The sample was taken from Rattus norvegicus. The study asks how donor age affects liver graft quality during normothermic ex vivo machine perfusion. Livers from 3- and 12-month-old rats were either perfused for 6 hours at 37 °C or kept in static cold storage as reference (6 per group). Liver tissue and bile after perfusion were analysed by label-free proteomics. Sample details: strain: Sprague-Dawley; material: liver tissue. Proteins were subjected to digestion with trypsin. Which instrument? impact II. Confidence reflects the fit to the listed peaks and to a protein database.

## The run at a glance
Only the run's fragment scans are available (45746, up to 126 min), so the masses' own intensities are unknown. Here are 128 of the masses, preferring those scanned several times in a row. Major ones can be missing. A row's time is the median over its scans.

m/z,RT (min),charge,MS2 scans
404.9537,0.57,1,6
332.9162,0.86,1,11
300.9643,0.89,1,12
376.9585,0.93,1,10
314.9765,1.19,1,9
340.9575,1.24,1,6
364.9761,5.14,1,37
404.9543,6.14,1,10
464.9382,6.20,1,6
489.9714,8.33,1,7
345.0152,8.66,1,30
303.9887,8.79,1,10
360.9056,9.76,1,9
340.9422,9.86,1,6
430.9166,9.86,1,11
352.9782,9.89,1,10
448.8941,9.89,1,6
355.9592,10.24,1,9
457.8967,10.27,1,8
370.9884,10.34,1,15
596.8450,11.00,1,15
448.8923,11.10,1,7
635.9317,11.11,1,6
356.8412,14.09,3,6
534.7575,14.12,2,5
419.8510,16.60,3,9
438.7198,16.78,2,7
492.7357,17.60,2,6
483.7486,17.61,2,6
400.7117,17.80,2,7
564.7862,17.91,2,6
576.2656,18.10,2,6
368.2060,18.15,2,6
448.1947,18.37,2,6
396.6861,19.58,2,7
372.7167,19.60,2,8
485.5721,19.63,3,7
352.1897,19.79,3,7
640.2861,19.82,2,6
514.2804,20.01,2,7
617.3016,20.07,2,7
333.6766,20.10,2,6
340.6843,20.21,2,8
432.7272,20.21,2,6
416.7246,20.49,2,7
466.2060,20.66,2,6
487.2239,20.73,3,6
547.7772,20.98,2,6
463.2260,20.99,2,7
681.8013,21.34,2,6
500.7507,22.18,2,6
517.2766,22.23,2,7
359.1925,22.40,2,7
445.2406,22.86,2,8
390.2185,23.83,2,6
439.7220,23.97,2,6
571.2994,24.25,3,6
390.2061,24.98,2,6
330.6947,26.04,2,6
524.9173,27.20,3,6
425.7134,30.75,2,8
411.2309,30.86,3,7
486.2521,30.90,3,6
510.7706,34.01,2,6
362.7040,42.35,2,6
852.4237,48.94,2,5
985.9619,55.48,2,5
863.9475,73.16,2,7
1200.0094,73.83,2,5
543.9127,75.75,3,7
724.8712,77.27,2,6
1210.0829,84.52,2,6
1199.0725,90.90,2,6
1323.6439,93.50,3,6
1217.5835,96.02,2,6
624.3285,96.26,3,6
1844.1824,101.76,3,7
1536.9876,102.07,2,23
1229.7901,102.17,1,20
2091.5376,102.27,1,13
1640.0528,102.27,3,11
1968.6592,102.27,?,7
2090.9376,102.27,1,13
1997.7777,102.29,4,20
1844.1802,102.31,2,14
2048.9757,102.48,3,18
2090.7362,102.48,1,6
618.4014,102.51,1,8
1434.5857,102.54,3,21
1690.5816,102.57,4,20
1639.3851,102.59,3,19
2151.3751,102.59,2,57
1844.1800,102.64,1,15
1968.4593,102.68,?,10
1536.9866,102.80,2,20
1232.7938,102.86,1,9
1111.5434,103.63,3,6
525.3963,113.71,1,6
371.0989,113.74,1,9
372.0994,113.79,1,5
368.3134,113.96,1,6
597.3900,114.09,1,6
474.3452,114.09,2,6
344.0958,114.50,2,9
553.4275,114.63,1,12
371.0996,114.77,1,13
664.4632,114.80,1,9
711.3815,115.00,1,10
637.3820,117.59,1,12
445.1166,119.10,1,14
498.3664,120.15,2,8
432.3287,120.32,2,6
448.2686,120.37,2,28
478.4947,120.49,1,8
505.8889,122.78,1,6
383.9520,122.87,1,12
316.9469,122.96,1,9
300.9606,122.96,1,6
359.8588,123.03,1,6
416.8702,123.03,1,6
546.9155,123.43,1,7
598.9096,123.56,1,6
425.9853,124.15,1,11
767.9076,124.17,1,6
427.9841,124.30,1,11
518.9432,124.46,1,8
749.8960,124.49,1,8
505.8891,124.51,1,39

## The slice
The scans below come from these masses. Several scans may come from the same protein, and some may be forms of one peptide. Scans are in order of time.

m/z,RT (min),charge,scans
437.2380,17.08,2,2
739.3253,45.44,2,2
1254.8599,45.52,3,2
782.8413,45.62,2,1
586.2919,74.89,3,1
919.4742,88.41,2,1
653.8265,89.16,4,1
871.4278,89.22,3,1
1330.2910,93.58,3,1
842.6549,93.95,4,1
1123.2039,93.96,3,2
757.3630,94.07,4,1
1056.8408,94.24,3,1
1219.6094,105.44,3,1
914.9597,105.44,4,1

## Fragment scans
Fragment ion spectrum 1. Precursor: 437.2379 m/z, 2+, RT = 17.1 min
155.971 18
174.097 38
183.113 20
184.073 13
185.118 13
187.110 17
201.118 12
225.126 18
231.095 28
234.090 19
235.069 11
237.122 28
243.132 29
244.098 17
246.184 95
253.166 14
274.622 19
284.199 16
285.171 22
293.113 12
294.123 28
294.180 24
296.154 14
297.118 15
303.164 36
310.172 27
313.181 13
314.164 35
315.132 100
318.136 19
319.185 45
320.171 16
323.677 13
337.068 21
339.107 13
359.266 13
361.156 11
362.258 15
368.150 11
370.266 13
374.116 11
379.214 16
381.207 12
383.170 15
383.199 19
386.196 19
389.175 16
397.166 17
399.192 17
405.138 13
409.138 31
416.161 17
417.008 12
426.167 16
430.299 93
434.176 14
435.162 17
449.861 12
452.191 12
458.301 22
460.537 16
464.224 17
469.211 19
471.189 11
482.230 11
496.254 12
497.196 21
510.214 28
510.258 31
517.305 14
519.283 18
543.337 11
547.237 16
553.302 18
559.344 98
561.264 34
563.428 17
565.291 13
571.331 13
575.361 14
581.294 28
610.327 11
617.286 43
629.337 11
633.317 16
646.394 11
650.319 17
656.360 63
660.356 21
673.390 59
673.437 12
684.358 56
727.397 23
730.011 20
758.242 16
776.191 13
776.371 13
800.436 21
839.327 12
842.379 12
Proposed sequence: EANEALVK
Match probability: 0.98
Source protein: ATP synthase F(1) complex subunit delta, mitochondrial (Atp5f1d, P35434)
Interpreted peaks: 315.132: b3; 559.344: y5; 246.184: y2; 430.299: y4; 656.360: y6-NH3; 673.390: y6; 727.397: y7-NH3; 497.196: b5-H2O; 426.167: b4-H2O; 284.199: int. ALV; 297.118: b3-H2O; 359.266: y3

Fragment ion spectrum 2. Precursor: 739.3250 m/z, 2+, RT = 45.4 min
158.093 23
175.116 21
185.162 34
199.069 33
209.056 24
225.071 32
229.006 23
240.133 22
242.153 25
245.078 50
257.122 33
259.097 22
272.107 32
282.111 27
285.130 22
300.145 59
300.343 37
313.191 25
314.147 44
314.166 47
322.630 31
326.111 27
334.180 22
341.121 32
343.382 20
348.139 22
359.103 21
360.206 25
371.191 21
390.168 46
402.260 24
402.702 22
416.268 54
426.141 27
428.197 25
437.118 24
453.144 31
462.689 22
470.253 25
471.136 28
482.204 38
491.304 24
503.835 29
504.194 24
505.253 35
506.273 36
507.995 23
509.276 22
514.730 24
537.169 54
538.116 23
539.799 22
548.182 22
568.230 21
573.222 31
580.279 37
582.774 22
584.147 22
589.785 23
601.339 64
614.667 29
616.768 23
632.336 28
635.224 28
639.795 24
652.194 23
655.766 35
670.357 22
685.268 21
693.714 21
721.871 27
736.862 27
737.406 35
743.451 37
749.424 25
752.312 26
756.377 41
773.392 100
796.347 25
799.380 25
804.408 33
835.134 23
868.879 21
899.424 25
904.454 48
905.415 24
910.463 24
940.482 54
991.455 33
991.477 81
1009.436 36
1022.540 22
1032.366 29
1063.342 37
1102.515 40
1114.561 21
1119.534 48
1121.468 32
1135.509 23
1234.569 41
Proposed sequence: NEDQSMGNWQIR
Match probability: 0.99
Source protein: a variant or close relative of Prelamin-A/C (Lmna, P48679)
Interpreted peaks: 773.392: y6; 991.477: y8; 416.268: y3; 904.454: y7; 1119.534: y9; 1234.569: y10; 756.377: y6-NH3; 1102.515: y9-NH3; 158.093: y1-NH3; 175.116: y1

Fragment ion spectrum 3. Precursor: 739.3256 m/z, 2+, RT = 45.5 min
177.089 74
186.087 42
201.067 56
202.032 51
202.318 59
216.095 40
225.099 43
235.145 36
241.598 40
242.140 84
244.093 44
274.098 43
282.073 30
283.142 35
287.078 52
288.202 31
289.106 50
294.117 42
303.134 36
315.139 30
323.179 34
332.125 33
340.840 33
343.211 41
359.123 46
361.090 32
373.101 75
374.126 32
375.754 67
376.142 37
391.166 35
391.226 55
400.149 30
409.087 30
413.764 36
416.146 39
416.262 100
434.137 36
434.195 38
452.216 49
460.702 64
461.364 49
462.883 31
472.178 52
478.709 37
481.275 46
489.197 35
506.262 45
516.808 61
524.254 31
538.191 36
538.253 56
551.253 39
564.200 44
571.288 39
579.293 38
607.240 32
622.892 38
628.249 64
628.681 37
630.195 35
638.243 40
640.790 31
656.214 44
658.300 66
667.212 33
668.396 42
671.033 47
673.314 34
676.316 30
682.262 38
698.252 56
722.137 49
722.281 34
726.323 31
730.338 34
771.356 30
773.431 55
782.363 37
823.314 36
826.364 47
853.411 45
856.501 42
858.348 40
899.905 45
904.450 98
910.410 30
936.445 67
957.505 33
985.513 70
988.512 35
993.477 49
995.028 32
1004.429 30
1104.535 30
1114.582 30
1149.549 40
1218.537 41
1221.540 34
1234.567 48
Proposed sequence: NEDQSMGNWQIR
Match probability: 0.35
Could also be: other - 0.65
Source protein: a variant or close relative of Prelamin-A/C (Lmna, P48679), if the peptide is right
Interpreted peaks: 416.262: y3; 904.450: y7; 1234.567: y10; 359.123: b3; 244.093: b2; 216.095: a2; 673.314: y11-H2O²⁺; 288.202: y2

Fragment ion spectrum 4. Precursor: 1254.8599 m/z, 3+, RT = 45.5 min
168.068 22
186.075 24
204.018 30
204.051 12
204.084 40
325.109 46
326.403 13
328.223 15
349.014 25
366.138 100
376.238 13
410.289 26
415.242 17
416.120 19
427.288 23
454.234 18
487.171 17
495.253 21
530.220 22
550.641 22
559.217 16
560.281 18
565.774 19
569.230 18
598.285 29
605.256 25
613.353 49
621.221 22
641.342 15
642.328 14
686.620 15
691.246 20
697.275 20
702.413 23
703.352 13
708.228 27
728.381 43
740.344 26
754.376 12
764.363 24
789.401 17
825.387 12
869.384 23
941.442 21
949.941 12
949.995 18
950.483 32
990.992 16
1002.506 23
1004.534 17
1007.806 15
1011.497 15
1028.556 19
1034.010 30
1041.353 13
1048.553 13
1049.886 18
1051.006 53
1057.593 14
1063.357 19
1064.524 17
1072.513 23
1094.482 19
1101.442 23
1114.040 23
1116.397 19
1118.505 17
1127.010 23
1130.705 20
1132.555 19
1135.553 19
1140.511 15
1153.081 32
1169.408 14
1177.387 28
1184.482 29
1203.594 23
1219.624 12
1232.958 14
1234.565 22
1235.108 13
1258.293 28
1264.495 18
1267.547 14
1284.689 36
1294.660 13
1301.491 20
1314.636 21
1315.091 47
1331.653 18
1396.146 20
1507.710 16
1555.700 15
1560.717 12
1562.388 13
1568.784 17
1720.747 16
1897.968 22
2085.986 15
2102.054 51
Proposed sequence: no peptide assigned

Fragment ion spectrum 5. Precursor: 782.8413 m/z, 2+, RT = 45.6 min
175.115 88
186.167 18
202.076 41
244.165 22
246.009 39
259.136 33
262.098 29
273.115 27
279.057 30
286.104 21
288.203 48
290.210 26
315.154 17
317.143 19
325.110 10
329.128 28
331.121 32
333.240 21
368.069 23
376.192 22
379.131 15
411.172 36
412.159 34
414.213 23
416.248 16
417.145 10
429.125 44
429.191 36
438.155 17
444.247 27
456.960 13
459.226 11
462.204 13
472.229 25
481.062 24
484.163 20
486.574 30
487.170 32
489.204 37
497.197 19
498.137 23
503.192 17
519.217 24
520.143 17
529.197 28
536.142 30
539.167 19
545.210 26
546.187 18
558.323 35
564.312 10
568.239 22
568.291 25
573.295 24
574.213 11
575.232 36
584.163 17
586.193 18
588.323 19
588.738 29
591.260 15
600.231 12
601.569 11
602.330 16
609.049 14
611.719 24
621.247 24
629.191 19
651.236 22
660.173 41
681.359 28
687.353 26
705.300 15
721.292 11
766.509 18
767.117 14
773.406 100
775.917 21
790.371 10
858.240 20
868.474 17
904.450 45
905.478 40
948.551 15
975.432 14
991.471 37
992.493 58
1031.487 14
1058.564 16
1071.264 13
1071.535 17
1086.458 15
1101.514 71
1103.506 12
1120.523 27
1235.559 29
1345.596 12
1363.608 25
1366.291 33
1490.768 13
Compared with scan 2, the neutral mass is about 87.03 Da heavier. Recurring here: scan 2's y6, y7 and y8.
Proposed sequence: SNEDQSMGNWQIR
Match probability: 0.99
Source protein: a variant or close relative of Prelamin-A/C (Lmna, P48679)
Interpreted peaks: 773.406: y6; 1101.514: y9-H2O; 288.203: y2; 904.450: y7; 429.125: b4-NH3; 991.471: y8; 331.121: b3; 1363.608: y11; 602.330: y4; 1345.596: y11-H2O; 574.213: b5

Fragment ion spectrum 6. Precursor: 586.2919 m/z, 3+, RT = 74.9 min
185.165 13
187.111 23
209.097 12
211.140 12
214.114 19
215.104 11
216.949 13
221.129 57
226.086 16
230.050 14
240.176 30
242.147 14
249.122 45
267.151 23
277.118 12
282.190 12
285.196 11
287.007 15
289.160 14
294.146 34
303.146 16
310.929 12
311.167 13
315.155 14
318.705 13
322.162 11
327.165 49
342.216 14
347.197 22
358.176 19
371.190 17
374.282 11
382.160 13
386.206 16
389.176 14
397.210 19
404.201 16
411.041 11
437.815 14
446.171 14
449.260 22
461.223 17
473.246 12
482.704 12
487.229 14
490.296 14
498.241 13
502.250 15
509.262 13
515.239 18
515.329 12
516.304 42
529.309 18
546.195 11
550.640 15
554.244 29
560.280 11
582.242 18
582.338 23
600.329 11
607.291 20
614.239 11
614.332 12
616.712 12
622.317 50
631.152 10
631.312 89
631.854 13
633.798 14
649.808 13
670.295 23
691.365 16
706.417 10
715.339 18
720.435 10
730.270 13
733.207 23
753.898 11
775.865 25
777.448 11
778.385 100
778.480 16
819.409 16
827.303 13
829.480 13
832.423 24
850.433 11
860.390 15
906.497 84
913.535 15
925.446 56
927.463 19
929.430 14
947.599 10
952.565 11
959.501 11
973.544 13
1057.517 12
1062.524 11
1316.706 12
Proposed sequence: TFASPTQVFFDGANVR
Match probability: 0.80
Could also be: other - 0.20
Source protein: ATP synthase F(1) complex subunit delta, mitochondrial (Atp5f1d, P35434), if the peptide is right
Interpreted peaks: 778.385: y7; 631.312: y6; 221.129: a2; 925.446: y8; 327.165: int. PTQ; 249.122: b2; 832.423: b8; 715.339: b7-H2O; 819.409: y15-H2O²⁺; 389.176: b4-H2O

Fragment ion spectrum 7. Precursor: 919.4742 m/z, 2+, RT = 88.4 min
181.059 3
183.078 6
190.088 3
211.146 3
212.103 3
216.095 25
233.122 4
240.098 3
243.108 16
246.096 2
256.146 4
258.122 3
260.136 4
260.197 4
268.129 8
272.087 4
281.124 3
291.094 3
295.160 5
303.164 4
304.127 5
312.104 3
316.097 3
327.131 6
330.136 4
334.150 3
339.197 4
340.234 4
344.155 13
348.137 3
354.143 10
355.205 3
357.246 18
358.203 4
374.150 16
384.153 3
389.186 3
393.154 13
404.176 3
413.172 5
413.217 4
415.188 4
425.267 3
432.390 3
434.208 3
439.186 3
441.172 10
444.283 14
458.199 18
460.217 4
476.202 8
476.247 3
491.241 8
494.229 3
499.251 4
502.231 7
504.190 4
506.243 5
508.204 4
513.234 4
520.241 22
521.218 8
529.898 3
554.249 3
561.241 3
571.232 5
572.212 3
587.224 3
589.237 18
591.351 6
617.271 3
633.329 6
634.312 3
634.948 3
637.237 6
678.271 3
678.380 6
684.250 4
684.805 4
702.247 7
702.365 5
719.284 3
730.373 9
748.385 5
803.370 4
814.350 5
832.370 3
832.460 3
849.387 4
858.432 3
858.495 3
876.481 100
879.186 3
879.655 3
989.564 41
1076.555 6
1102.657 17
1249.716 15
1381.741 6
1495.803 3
Proposed sequence: SQQNMFLIPTSFSPLK
Match probability: 0.99
Source protein: Nipsnap homolog 3A (C. elegans) (Nipsnap3b, A0A8I6G695)
Interpreted peaks: 876.481: y8; 989.564: y9; 216.095: b2; 520.241: int. PTSFS; 357.246: y3; 589.237: b5; 458.199: b4; 1102.657: y10; 243.108: int. QN; 374.150: int. QNM; 1249.716: y11; 444.283: y4; 344.155: b3; 441.172: b4-NH3; 521.218: int. QNMF; 678.380: y6; 591.351: y5; 327.131: b3-NH3; 506.243: int. NMFL; 571.232: b5-H2O; 849.387: b7; 260.197: y2; 832.370: b7-NH3; 719.284: b6-NH3; 561.241: a5; 572.212: b5-NH3

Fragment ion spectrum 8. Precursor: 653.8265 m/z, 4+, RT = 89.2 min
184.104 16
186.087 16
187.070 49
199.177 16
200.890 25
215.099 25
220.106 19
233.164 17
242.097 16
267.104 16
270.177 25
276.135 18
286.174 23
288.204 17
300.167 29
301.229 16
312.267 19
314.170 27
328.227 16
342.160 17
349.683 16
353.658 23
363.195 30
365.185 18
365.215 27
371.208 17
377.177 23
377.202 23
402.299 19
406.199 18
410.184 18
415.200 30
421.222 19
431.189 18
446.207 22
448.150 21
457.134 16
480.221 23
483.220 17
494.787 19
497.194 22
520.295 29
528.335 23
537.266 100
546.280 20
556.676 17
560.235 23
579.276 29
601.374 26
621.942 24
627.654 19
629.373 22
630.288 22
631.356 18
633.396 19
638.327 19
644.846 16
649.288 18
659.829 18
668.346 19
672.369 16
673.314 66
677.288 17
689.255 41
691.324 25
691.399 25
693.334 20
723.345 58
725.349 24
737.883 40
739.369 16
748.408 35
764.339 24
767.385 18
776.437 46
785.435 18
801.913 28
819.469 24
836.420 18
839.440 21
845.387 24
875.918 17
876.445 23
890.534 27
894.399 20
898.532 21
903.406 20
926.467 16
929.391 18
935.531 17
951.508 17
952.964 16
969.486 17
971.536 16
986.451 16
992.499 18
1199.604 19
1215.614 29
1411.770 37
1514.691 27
Proposed sequence: EGVYELATFQMKPGGPALWGDAFK
Match probability: 0.90
Source protein: Nipsnap homolog 3A (C. elegans) (Nipsnap3b, A0A8I6G695)
Interpreted peaks: 537.266: y5; 673.314: b6-H2O; 723.345: y6; 187.070: b2; 737.883: y14²⁺; 1215.614: y12; 801.913: y15²⁺; 314.170: int. ELA; 365.215: y3; 691.324: b6; 845.387: b8-H2O; 560.235: b5-H2O; 286.174: int. LAT; 353.658: y6-NH3²⁺; 836.420: y7; 431.189: b4-H2O; 406.199: int. YEL; 767.385: b14-H2O²⁺; 371.208: int. ALW; 952.964: y18-NH3²⁺; 739.369: b13-NH3²⁺; 672.369: y13²⁺

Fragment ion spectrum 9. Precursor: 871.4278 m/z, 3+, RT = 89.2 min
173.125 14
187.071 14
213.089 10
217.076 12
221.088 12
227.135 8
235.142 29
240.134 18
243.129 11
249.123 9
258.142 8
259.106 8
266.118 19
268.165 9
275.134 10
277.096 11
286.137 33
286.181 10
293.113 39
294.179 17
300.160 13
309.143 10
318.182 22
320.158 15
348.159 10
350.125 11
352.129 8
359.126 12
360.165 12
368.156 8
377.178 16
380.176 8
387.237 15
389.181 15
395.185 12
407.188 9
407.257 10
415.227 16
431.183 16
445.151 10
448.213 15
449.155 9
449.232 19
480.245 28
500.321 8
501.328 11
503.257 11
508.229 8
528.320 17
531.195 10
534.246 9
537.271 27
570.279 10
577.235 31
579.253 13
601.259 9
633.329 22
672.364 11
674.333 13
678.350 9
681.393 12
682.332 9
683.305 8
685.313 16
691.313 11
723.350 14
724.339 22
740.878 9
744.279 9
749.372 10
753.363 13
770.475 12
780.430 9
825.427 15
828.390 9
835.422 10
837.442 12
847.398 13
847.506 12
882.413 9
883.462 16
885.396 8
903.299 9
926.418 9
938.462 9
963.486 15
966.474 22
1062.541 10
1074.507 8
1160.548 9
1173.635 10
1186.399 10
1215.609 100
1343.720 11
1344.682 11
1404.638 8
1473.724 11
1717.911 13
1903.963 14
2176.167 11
The same neutral mass as scan 8, at another charge and at about the same time. Recurring here: that scan's b2, y5, y6, y12 and y13²⁺.
Proposed sequence: EGVYELATFQMKPGGPALWGDAFK
Match probability: 0.90
Source protein: Nipsnap homolog 3A (C. elegans) (Nipsnap3b, A0A8I6G695)
Interpreted peaks: 1215.609: y12; 286.137: b3; 480.245: y4; 537.271: y5; 294.179: y2; 320.158: int. GVY; 187.071: b2; 723.350: y6; 1903.963: y18-H2O; 1343.720: y13; 672.364: y13²⁺; 258.142: a3

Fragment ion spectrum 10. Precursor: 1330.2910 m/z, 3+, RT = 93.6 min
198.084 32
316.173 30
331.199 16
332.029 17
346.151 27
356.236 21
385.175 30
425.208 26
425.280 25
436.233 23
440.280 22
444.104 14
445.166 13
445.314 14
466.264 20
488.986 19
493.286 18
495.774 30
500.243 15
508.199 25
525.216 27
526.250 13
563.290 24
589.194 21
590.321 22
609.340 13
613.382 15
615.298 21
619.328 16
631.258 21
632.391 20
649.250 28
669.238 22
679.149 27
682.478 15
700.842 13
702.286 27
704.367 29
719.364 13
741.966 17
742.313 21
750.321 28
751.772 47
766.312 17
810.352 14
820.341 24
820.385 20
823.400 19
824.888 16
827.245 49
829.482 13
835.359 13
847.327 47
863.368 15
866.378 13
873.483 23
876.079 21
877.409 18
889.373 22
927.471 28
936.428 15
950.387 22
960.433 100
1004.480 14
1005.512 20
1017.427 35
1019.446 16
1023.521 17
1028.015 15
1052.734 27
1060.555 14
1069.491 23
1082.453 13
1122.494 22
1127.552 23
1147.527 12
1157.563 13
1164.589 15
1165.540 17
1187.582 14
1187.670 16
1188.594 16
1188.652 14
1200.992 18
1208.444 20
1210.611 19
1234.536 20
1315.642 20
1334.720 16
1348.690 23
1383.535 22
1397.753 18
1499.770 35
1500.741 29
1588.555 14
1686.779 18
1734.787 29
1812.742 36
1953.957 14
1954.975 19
Proposed sequence: none found

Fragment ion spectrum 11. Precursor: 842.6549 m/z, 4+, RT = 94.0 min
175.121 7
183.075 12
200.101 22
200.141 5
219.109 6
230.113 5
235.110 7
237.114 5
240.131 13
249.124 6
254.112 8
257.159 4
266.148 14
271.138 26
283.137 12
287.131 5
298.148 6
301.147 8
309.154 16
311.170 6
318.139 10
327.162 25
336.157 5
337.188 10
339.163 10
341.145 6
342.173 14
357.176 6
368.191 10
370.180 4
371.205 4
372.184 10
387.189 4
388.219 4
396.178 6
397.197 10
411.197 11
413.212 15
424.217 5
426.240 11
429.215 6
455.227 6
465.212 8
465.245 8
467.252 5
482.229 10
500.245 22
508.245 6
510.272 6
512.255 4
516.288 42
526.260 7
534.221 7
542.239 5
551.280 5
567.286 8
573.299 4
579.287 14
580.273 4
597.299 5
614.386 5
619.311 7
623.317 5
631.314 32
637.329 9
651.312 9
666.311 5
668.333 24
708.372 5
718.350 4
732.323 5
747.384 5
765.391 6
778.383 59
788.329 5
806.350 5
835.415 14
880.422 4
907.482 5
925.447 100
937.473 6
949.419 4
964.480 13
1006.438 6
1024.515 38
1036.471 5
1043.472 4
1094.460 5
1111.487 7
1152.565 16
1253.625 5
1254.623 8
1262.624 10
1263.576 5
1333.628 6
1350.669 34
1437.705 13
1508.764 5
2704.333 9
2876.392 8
Proposed sequence: AQAAASPAPAAGPGQMSFTFASPTQVFFDGANVR
Match probability: 0.99
Source protein: ATP synthase F(1) complex subunit delta, mitochondrial (Atp5f1d, P35434)
Interpreted peaks: 925.447: y8; 778.383: y7; 516.288: y5; 1024.515: y9; 1350.669: y12; 631.314: y6; 271.138: b3; 668.333: b8; 200.101: b2; 500.245: b6; 1152.565: y10; 413.212: b5; 579.287: b7-H2O; 342.173: b4; 266.148: int. PAP; 964.480: b12; 1437.705: y13; 240.131: int. APA; 183.075: b2-NH3; 283.137: int. PGQ; 482.229: b6-H2O; 337.188: int. PAPA; 651.312: b8-NH3; 465.245: int. PAPAAG; 301.147: int. AAAS; 254.112: b3-NH3; 175.121: y1; 311.170: int. APAA; 1333.628: y12-NH3; 249.124: int. FT; 357.176: int. ASPT; 765.391: b9; 396.178: b5-NH3; 1253.625: y11; 747.384: b9-H2O; 597.299: b7; 1508.764: y14; 230.113: int. TQ; 573.299: int. PTQVF; 371.205: y3-NH3; 580.273: b7-NH3; 257.159: y2-NH3

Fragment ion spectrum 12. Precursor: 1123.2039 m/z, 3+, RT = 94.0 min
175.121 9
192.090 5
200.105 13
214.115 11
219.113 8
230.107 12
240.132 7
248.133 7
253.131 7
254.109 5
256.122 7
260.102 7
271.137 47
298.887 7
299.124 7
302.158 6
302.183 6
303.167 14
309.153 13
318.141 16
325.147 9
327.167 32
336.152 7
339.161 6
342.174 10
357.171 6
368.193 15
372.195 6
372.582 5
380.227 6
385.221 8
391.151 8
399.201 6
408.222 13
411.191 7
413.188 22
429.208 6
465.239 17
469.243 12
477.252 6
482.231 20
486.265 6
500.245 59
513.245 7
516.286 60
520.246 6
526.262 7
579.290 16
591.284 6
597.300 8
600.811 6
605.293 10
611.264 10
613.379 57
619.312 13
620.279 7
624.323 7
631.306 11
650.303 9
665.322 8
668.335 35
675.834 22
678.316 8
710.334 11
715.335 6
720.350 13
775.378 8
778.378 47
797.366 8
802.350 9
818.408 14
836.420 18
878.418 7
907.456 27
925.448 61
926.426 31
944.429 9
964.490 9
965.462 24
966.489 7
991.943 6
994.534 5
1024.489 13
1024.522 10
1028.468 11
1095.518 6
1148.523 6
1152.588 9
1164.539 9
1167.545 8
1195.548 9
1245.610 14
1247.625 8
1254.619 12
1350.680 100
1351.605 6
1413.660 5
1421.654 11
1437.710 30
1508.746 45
Same neutral mass as scan 11, at another charge and at about the same time. Shared peaks include that scan's y6, y7, y8, y9, y10, y12, y13 and y14.
Proposed sequence: AQAAASPAPAAGPGQMSFTFASPTQVFFDGANVR
Match probability: 0.98
Source protein: ATP synthase F(1) complex subunit delta, mitochondrial (Atp5f1d, P35434)
Interpreted peaks: 1350.680: y12; 925.448: y8; 516.286: y5; 500.245: b6; 271.137: b3; 778.378: y7; 1508.746: y14; 668.335: b8; 327.167: int. PTQ; 1437.710: y13; 907.456: b11; 675.834: y12²⁺; 482.231: b6-H2O; 836.420: b10; 318.141: int. SFT-H2O; 579.290: b7-H2O; 818.408: b10-H2O; 200.105: b2; 408.222: int. PAPAA; 309.153: int. PTQ-H2O; 631.306: y6; 1024.522: y9; 342.174: b4; 964.490: b12; 175.121: y1; 325.147: b4-NH3; 1152.588: y10; 219.113: int. FA; 597.300: b7; 240.132: int. APA; 253.131: b3-H2O; 336.152: int. SFT; 254.109: b3-NH3

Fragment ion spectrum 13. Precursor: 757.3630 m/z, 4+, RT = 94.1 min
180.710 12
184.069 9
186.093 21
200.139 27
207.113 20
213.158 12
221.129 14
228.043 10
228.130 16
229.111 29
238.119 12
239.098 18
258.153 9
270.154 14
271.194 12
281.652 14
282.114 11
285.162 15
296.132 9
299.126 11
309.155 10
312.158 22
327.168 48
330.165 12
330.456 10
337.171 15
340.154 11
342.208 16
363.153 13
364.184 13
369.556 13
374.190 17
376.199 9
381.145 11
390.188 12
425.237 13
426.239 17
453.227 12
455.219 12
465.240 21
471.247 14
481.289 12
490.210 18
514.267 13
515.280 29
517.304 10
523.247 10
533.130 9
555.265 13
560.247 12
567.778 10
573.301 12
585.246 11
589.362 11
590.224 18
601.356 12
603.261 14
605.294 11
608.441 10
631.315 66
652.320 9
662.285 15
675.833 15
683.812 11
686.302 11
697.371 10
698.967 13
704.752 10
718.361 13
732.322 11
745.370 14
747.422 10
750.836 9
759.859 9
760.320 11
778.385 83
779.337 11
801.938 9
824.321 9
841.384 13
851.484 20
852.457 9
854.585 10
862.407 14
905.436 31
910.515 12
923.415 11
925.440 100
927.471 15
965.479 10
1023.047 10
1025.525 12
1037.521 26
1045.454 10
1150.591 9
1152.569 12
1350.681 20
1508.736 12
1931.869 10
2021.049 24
Compared with scan 12, the neutral mass is about 341.17 Da lighter. The peaks in common include scan 12's y6, y7, y8, y10, y12, y12²⁺ and y14. Shifted by that mass: that scan's b8 to 327.168 (b4 here).
Proposed sequence: ASPAPAAGPGQMSFTFASPTQVFFDGANVR
Match probability: 0.90
Source protein: ATP synthase F(1) complex subunit delta, mitochondrial (Atp5f1d, P35434)
Interpreted peaks: 925.440: y8; 778.385: y7; 631.315: y6; 327.168: b4; 905.436: b11; 465.240: int. PAPAAG; 1350.681: y12; 228.130: a3; 675.833: y12²⁺; 1508.736: y14; 238.119: b3-H2O; 573.301: int. PTQVF; 1152.569: y10; 605.294: b8-H2O; 309.155: b4-H2O; 567.778: y10-H2O²⁺

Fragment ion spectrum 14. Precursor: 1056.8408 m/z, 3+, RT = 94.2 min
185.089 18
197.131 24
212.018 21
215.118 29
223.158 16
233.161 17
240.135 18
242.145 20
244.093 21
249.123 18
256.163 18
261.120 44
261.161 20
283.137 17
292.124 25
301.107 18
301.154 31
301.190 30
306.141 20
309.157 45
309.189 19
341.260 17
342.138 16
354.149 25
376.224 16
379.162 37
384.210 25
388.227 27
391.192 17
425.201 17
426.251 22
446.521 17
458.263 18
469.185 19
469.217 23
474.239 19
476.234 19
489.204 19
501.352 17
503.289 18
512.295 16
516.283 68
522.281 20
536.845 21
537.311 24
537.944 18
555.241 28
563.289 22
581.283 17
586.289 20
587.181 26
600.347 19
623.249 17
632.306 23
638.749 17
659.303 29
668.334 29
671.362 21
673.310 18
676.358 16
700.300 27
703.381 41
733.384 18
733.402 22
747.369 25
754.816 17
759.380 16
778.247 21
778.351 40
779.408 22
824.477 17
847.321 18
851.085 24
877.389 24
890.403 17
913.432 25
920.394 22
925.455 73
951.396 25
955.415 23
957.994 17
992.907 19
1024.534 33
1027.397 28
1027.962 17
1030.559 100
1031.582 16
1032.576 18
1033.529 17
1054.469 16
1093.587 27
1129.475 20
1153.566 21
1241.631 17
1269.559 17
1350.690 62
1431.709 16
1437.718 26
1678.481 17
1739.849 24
Compared with scan 12, the neutral mass is about 199.09 Da lighter. Shared peaks include that scan's y5, y8, y9, y12 and y13. Moved by the same mass: scan 12's b6 to 301.154 (b4 here).
Proposed sequence: AAASPAPAAGPGQMSFTFASPTQVFFDGANVR
Match probability: 0.60
Could also be: other - 0.40
Source protein: ATP synthase F(1) complex subunit delta, mitochondrial (Atp5f1d, P35434), if the peptide is right
Interpreted peaks: 925.455: y8; 516.283: y5; 1350.690: y12; 1024.534: y9; 301.154: b4; 388.227: y3; 1437.718: y13; 747.369: b10-H2O; 1739.849: y16-NH3; 283.137: b4-H2O

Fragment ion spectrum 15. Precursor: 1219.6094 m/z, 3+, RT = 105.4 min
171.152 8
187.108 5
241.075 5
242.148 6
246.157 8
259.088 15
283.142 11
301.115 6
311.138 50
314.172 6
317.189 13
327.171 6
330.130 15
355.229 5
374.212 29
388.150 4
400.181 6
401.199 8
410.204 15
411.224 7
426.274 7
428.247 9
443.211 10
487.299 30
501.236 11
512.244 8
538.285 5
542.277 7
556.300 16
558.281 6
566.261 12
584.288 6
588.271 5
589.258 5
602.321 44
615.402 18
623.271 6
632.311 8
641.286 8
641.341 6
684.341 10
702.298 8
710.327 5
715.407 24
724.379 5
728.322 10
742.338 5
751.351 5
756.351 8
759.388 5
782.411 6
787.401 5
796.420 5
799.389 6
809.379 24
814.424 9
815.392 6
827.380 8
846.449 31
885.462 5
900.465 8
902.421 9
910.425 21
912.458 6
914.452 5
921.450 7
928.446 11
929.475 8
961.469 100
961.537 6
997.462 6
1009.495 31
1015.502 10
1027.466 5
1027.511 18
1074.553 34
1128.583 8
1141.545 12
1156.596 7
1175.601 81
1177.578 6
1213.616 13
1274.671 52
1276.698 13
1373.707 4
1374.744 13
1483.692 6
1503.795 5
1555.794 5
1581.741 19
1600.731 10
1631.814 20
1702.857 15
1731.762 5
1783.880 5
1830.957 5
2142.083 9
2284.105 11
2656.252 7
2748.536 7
Proposed sequence: YFVSSGSVTVNADSSVQLLAEEVVTLDMLDLGAAR
Match probability: 0.99
Source protein: ATP synthase F(1) complex subunit delta, mitochondrial (Atp5f1d, P35434)
Interpreted peaks: 961.469: y9; 1175.601: y11; 1274.671: y12; 311.138: b2; 602.321: y6; 1074.553: y10; 846.449: y8; 1009.495: b10-H2O; 487.299: y5; 374.212: y4; 715.407: y7; 809.379: b8-H2O; 910.425: b9-H2O; 1631.814: y15; 1027.511: b10; 259.088: int. EE; 1702.857: y16; 410.204: b3; 330.130: int. AEE; 317.189: y3; 1213.616: p-H2O³⁺; 1141.545: b11; 566.261: b5-H2O; 928.446: b9; 283.142: a2; 2284.105: b22; 728.322: b7; 1600.731: b16; 443.211: int. LAEE; 428.247: int. SVQL; 641.286: b6; 246.157: y2; 827.380: b8; 1156.596: y22-H2O²⁺; 799.389: a8; 242.148: int. QL; 623.271: b6-H2O; 314.172: int. LAE; 301.115: int. NAD; 400.181: int. VNAD; 355.229: int. QLL; 187.108: int. VS

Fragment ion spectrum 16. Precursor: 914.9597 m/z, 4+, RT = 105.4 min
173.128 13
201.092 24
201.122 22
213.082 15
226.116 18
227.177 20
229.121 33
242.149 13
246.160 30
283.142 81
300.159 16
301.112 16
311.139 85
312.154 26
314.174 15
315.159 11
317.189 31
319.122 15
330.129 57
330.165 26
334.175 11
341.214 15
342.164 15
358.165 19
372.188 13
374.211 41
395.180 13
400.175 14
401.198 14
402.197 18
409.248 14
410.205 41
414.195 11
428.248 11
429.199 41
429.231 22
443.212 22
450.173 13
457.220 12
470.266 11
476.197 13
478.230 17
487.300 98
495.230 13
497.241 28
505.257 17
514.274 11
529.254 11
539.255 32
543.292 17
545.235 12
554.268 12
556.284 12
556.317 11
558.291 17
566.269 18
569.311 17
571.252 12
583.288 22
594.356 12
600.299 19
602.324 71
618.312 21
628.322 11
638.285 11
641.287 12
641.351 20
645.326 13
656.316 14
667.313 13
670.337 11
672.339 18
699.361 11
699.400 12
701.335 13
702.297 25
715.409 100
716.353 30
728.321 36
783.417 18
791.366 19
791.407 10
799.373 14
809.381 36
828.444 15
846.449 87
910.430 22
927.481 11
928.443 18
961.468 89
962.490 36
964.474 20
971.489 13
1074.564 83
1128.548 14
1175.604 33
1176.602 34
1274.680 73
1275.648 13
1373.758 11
The same neutral mass as scan 15, at another charge and at about the same time. Shared peaks include that scan's y5, y6, y7, y8, y9, y10, y11 and y12.
Proposed sequence: YFVSSGSVTVNADSSVQLLAEEVVTLDMLDLGAAR
Match probability: 0.99
Source protein: ATP synthase F(1) complex subunit delta, mitochondrial (Atp5f1d, P35434)
Interpreted peaks: 715.409: y7; 487.300: y5; 961.468: y9; 846.449: y8; 311.139: b2; 1074.564: y10; 283.142: a2; 1274.680: y12; 602.324: y6; 330.129: int. AEE; 374.211: y4; 429.199: int. AEEV; 410.205: b3; 728.321: b7; 809.381: b8-H2O; 1176.602: y11 M+1; 1175.604: y11; 317.189: y3; 246.160: y2; 497.241: b4; 312.154: int. TLD-H2O; 330.165: int. TLD; 443.212: int. LAEE; 429.231: int. EVVT; 201.122: int. VT; 910.430: b9-H2O; 227.177: int. LL; 402.197: int. SSVQ; 928.443: b9; 566.269: b5-H2O; 301.112: int. NAD; 319.122: int. SSGS; 828.444: y8-H2O; 173.128: int. VT-CO; 242.149: int. QL; 641.287: b6; 428.248: int. SVQL; 470.266: y5-NH3; 1373.758: y13; 334.175: int. FVS

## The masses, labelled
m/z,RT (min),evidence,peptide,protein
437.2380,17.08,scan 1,EANEALVK,Atp5f1d
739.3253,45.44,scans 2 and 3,NEDQSMGNWQIR,a variant or close relative of Lmna
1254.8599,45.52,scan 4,unknown,-
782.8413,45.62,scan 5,SNEDQSMGNWQIR,a variant or close relative of Lmna
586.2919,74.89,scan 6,TFASPTQVFFDGANVR (uncertain),"Atp5f1d, if the peptide is right"
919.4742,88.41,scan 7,SQQNMFLIPTSFSPLK,Nipsnap3b
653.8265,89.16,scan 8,EGVYELATFQMKPGGPALWGDAFK,Nipsnap3b
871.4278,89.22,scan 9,EGVYELATFQMKPGGPALWGDAFK,Nipsnap3b
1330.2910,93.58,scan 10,unknown,-
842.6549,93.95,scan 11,AQAAASPAPAAGPGQMSFTFASPTQVFFDGANVR,Atp5f1d
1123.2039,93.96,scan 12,AQAAASPAPAAGPGQMSFTFASPTQVFFDGANVR,Atp5f1d
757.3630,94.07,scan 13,ASPAPAAGPGQMSFTFASPTQVFFDGANVR,Atp5f1d
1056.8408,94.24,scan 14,AAASPAPAAGPGQMSFTFASPTQVFFDGANVR (uncertain),"Atp5f1d, if the peptide is right"
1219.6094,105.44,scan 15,YFVSSGSVTVNADSSVQLLAEEVVTLDMLDLGAAR,Atp5f1d
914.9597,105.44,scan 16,YFVSSGSVTVNADSSVQLLAEEVVTLDMLDLGAAR,Atp5f1d

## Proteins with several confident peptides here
- Scans 1, 11, 12, 13, 15 and 16: 4 peptides of ATP synthase F(1) complex subunit delta, mitochondrial (Atp5f1d, P35434). These scans cover residues 23-56, 97-131 and 158-165 of its 168 residues. Scans 6 and 14 may belong here too.
- Scans 2 and 5: 2 peptides of Prelamin-A/C (Lmna, P48679) or of its close relatives. Scan 3 may belong here too.
- Scans 7, 8 and 9: 2 peptides of Nipsnap homolog 3A (C. elegans) (Nipsnap3b, A0A8I6G695). These scans cover residues 172-195 and 261-276 of its 276 residues.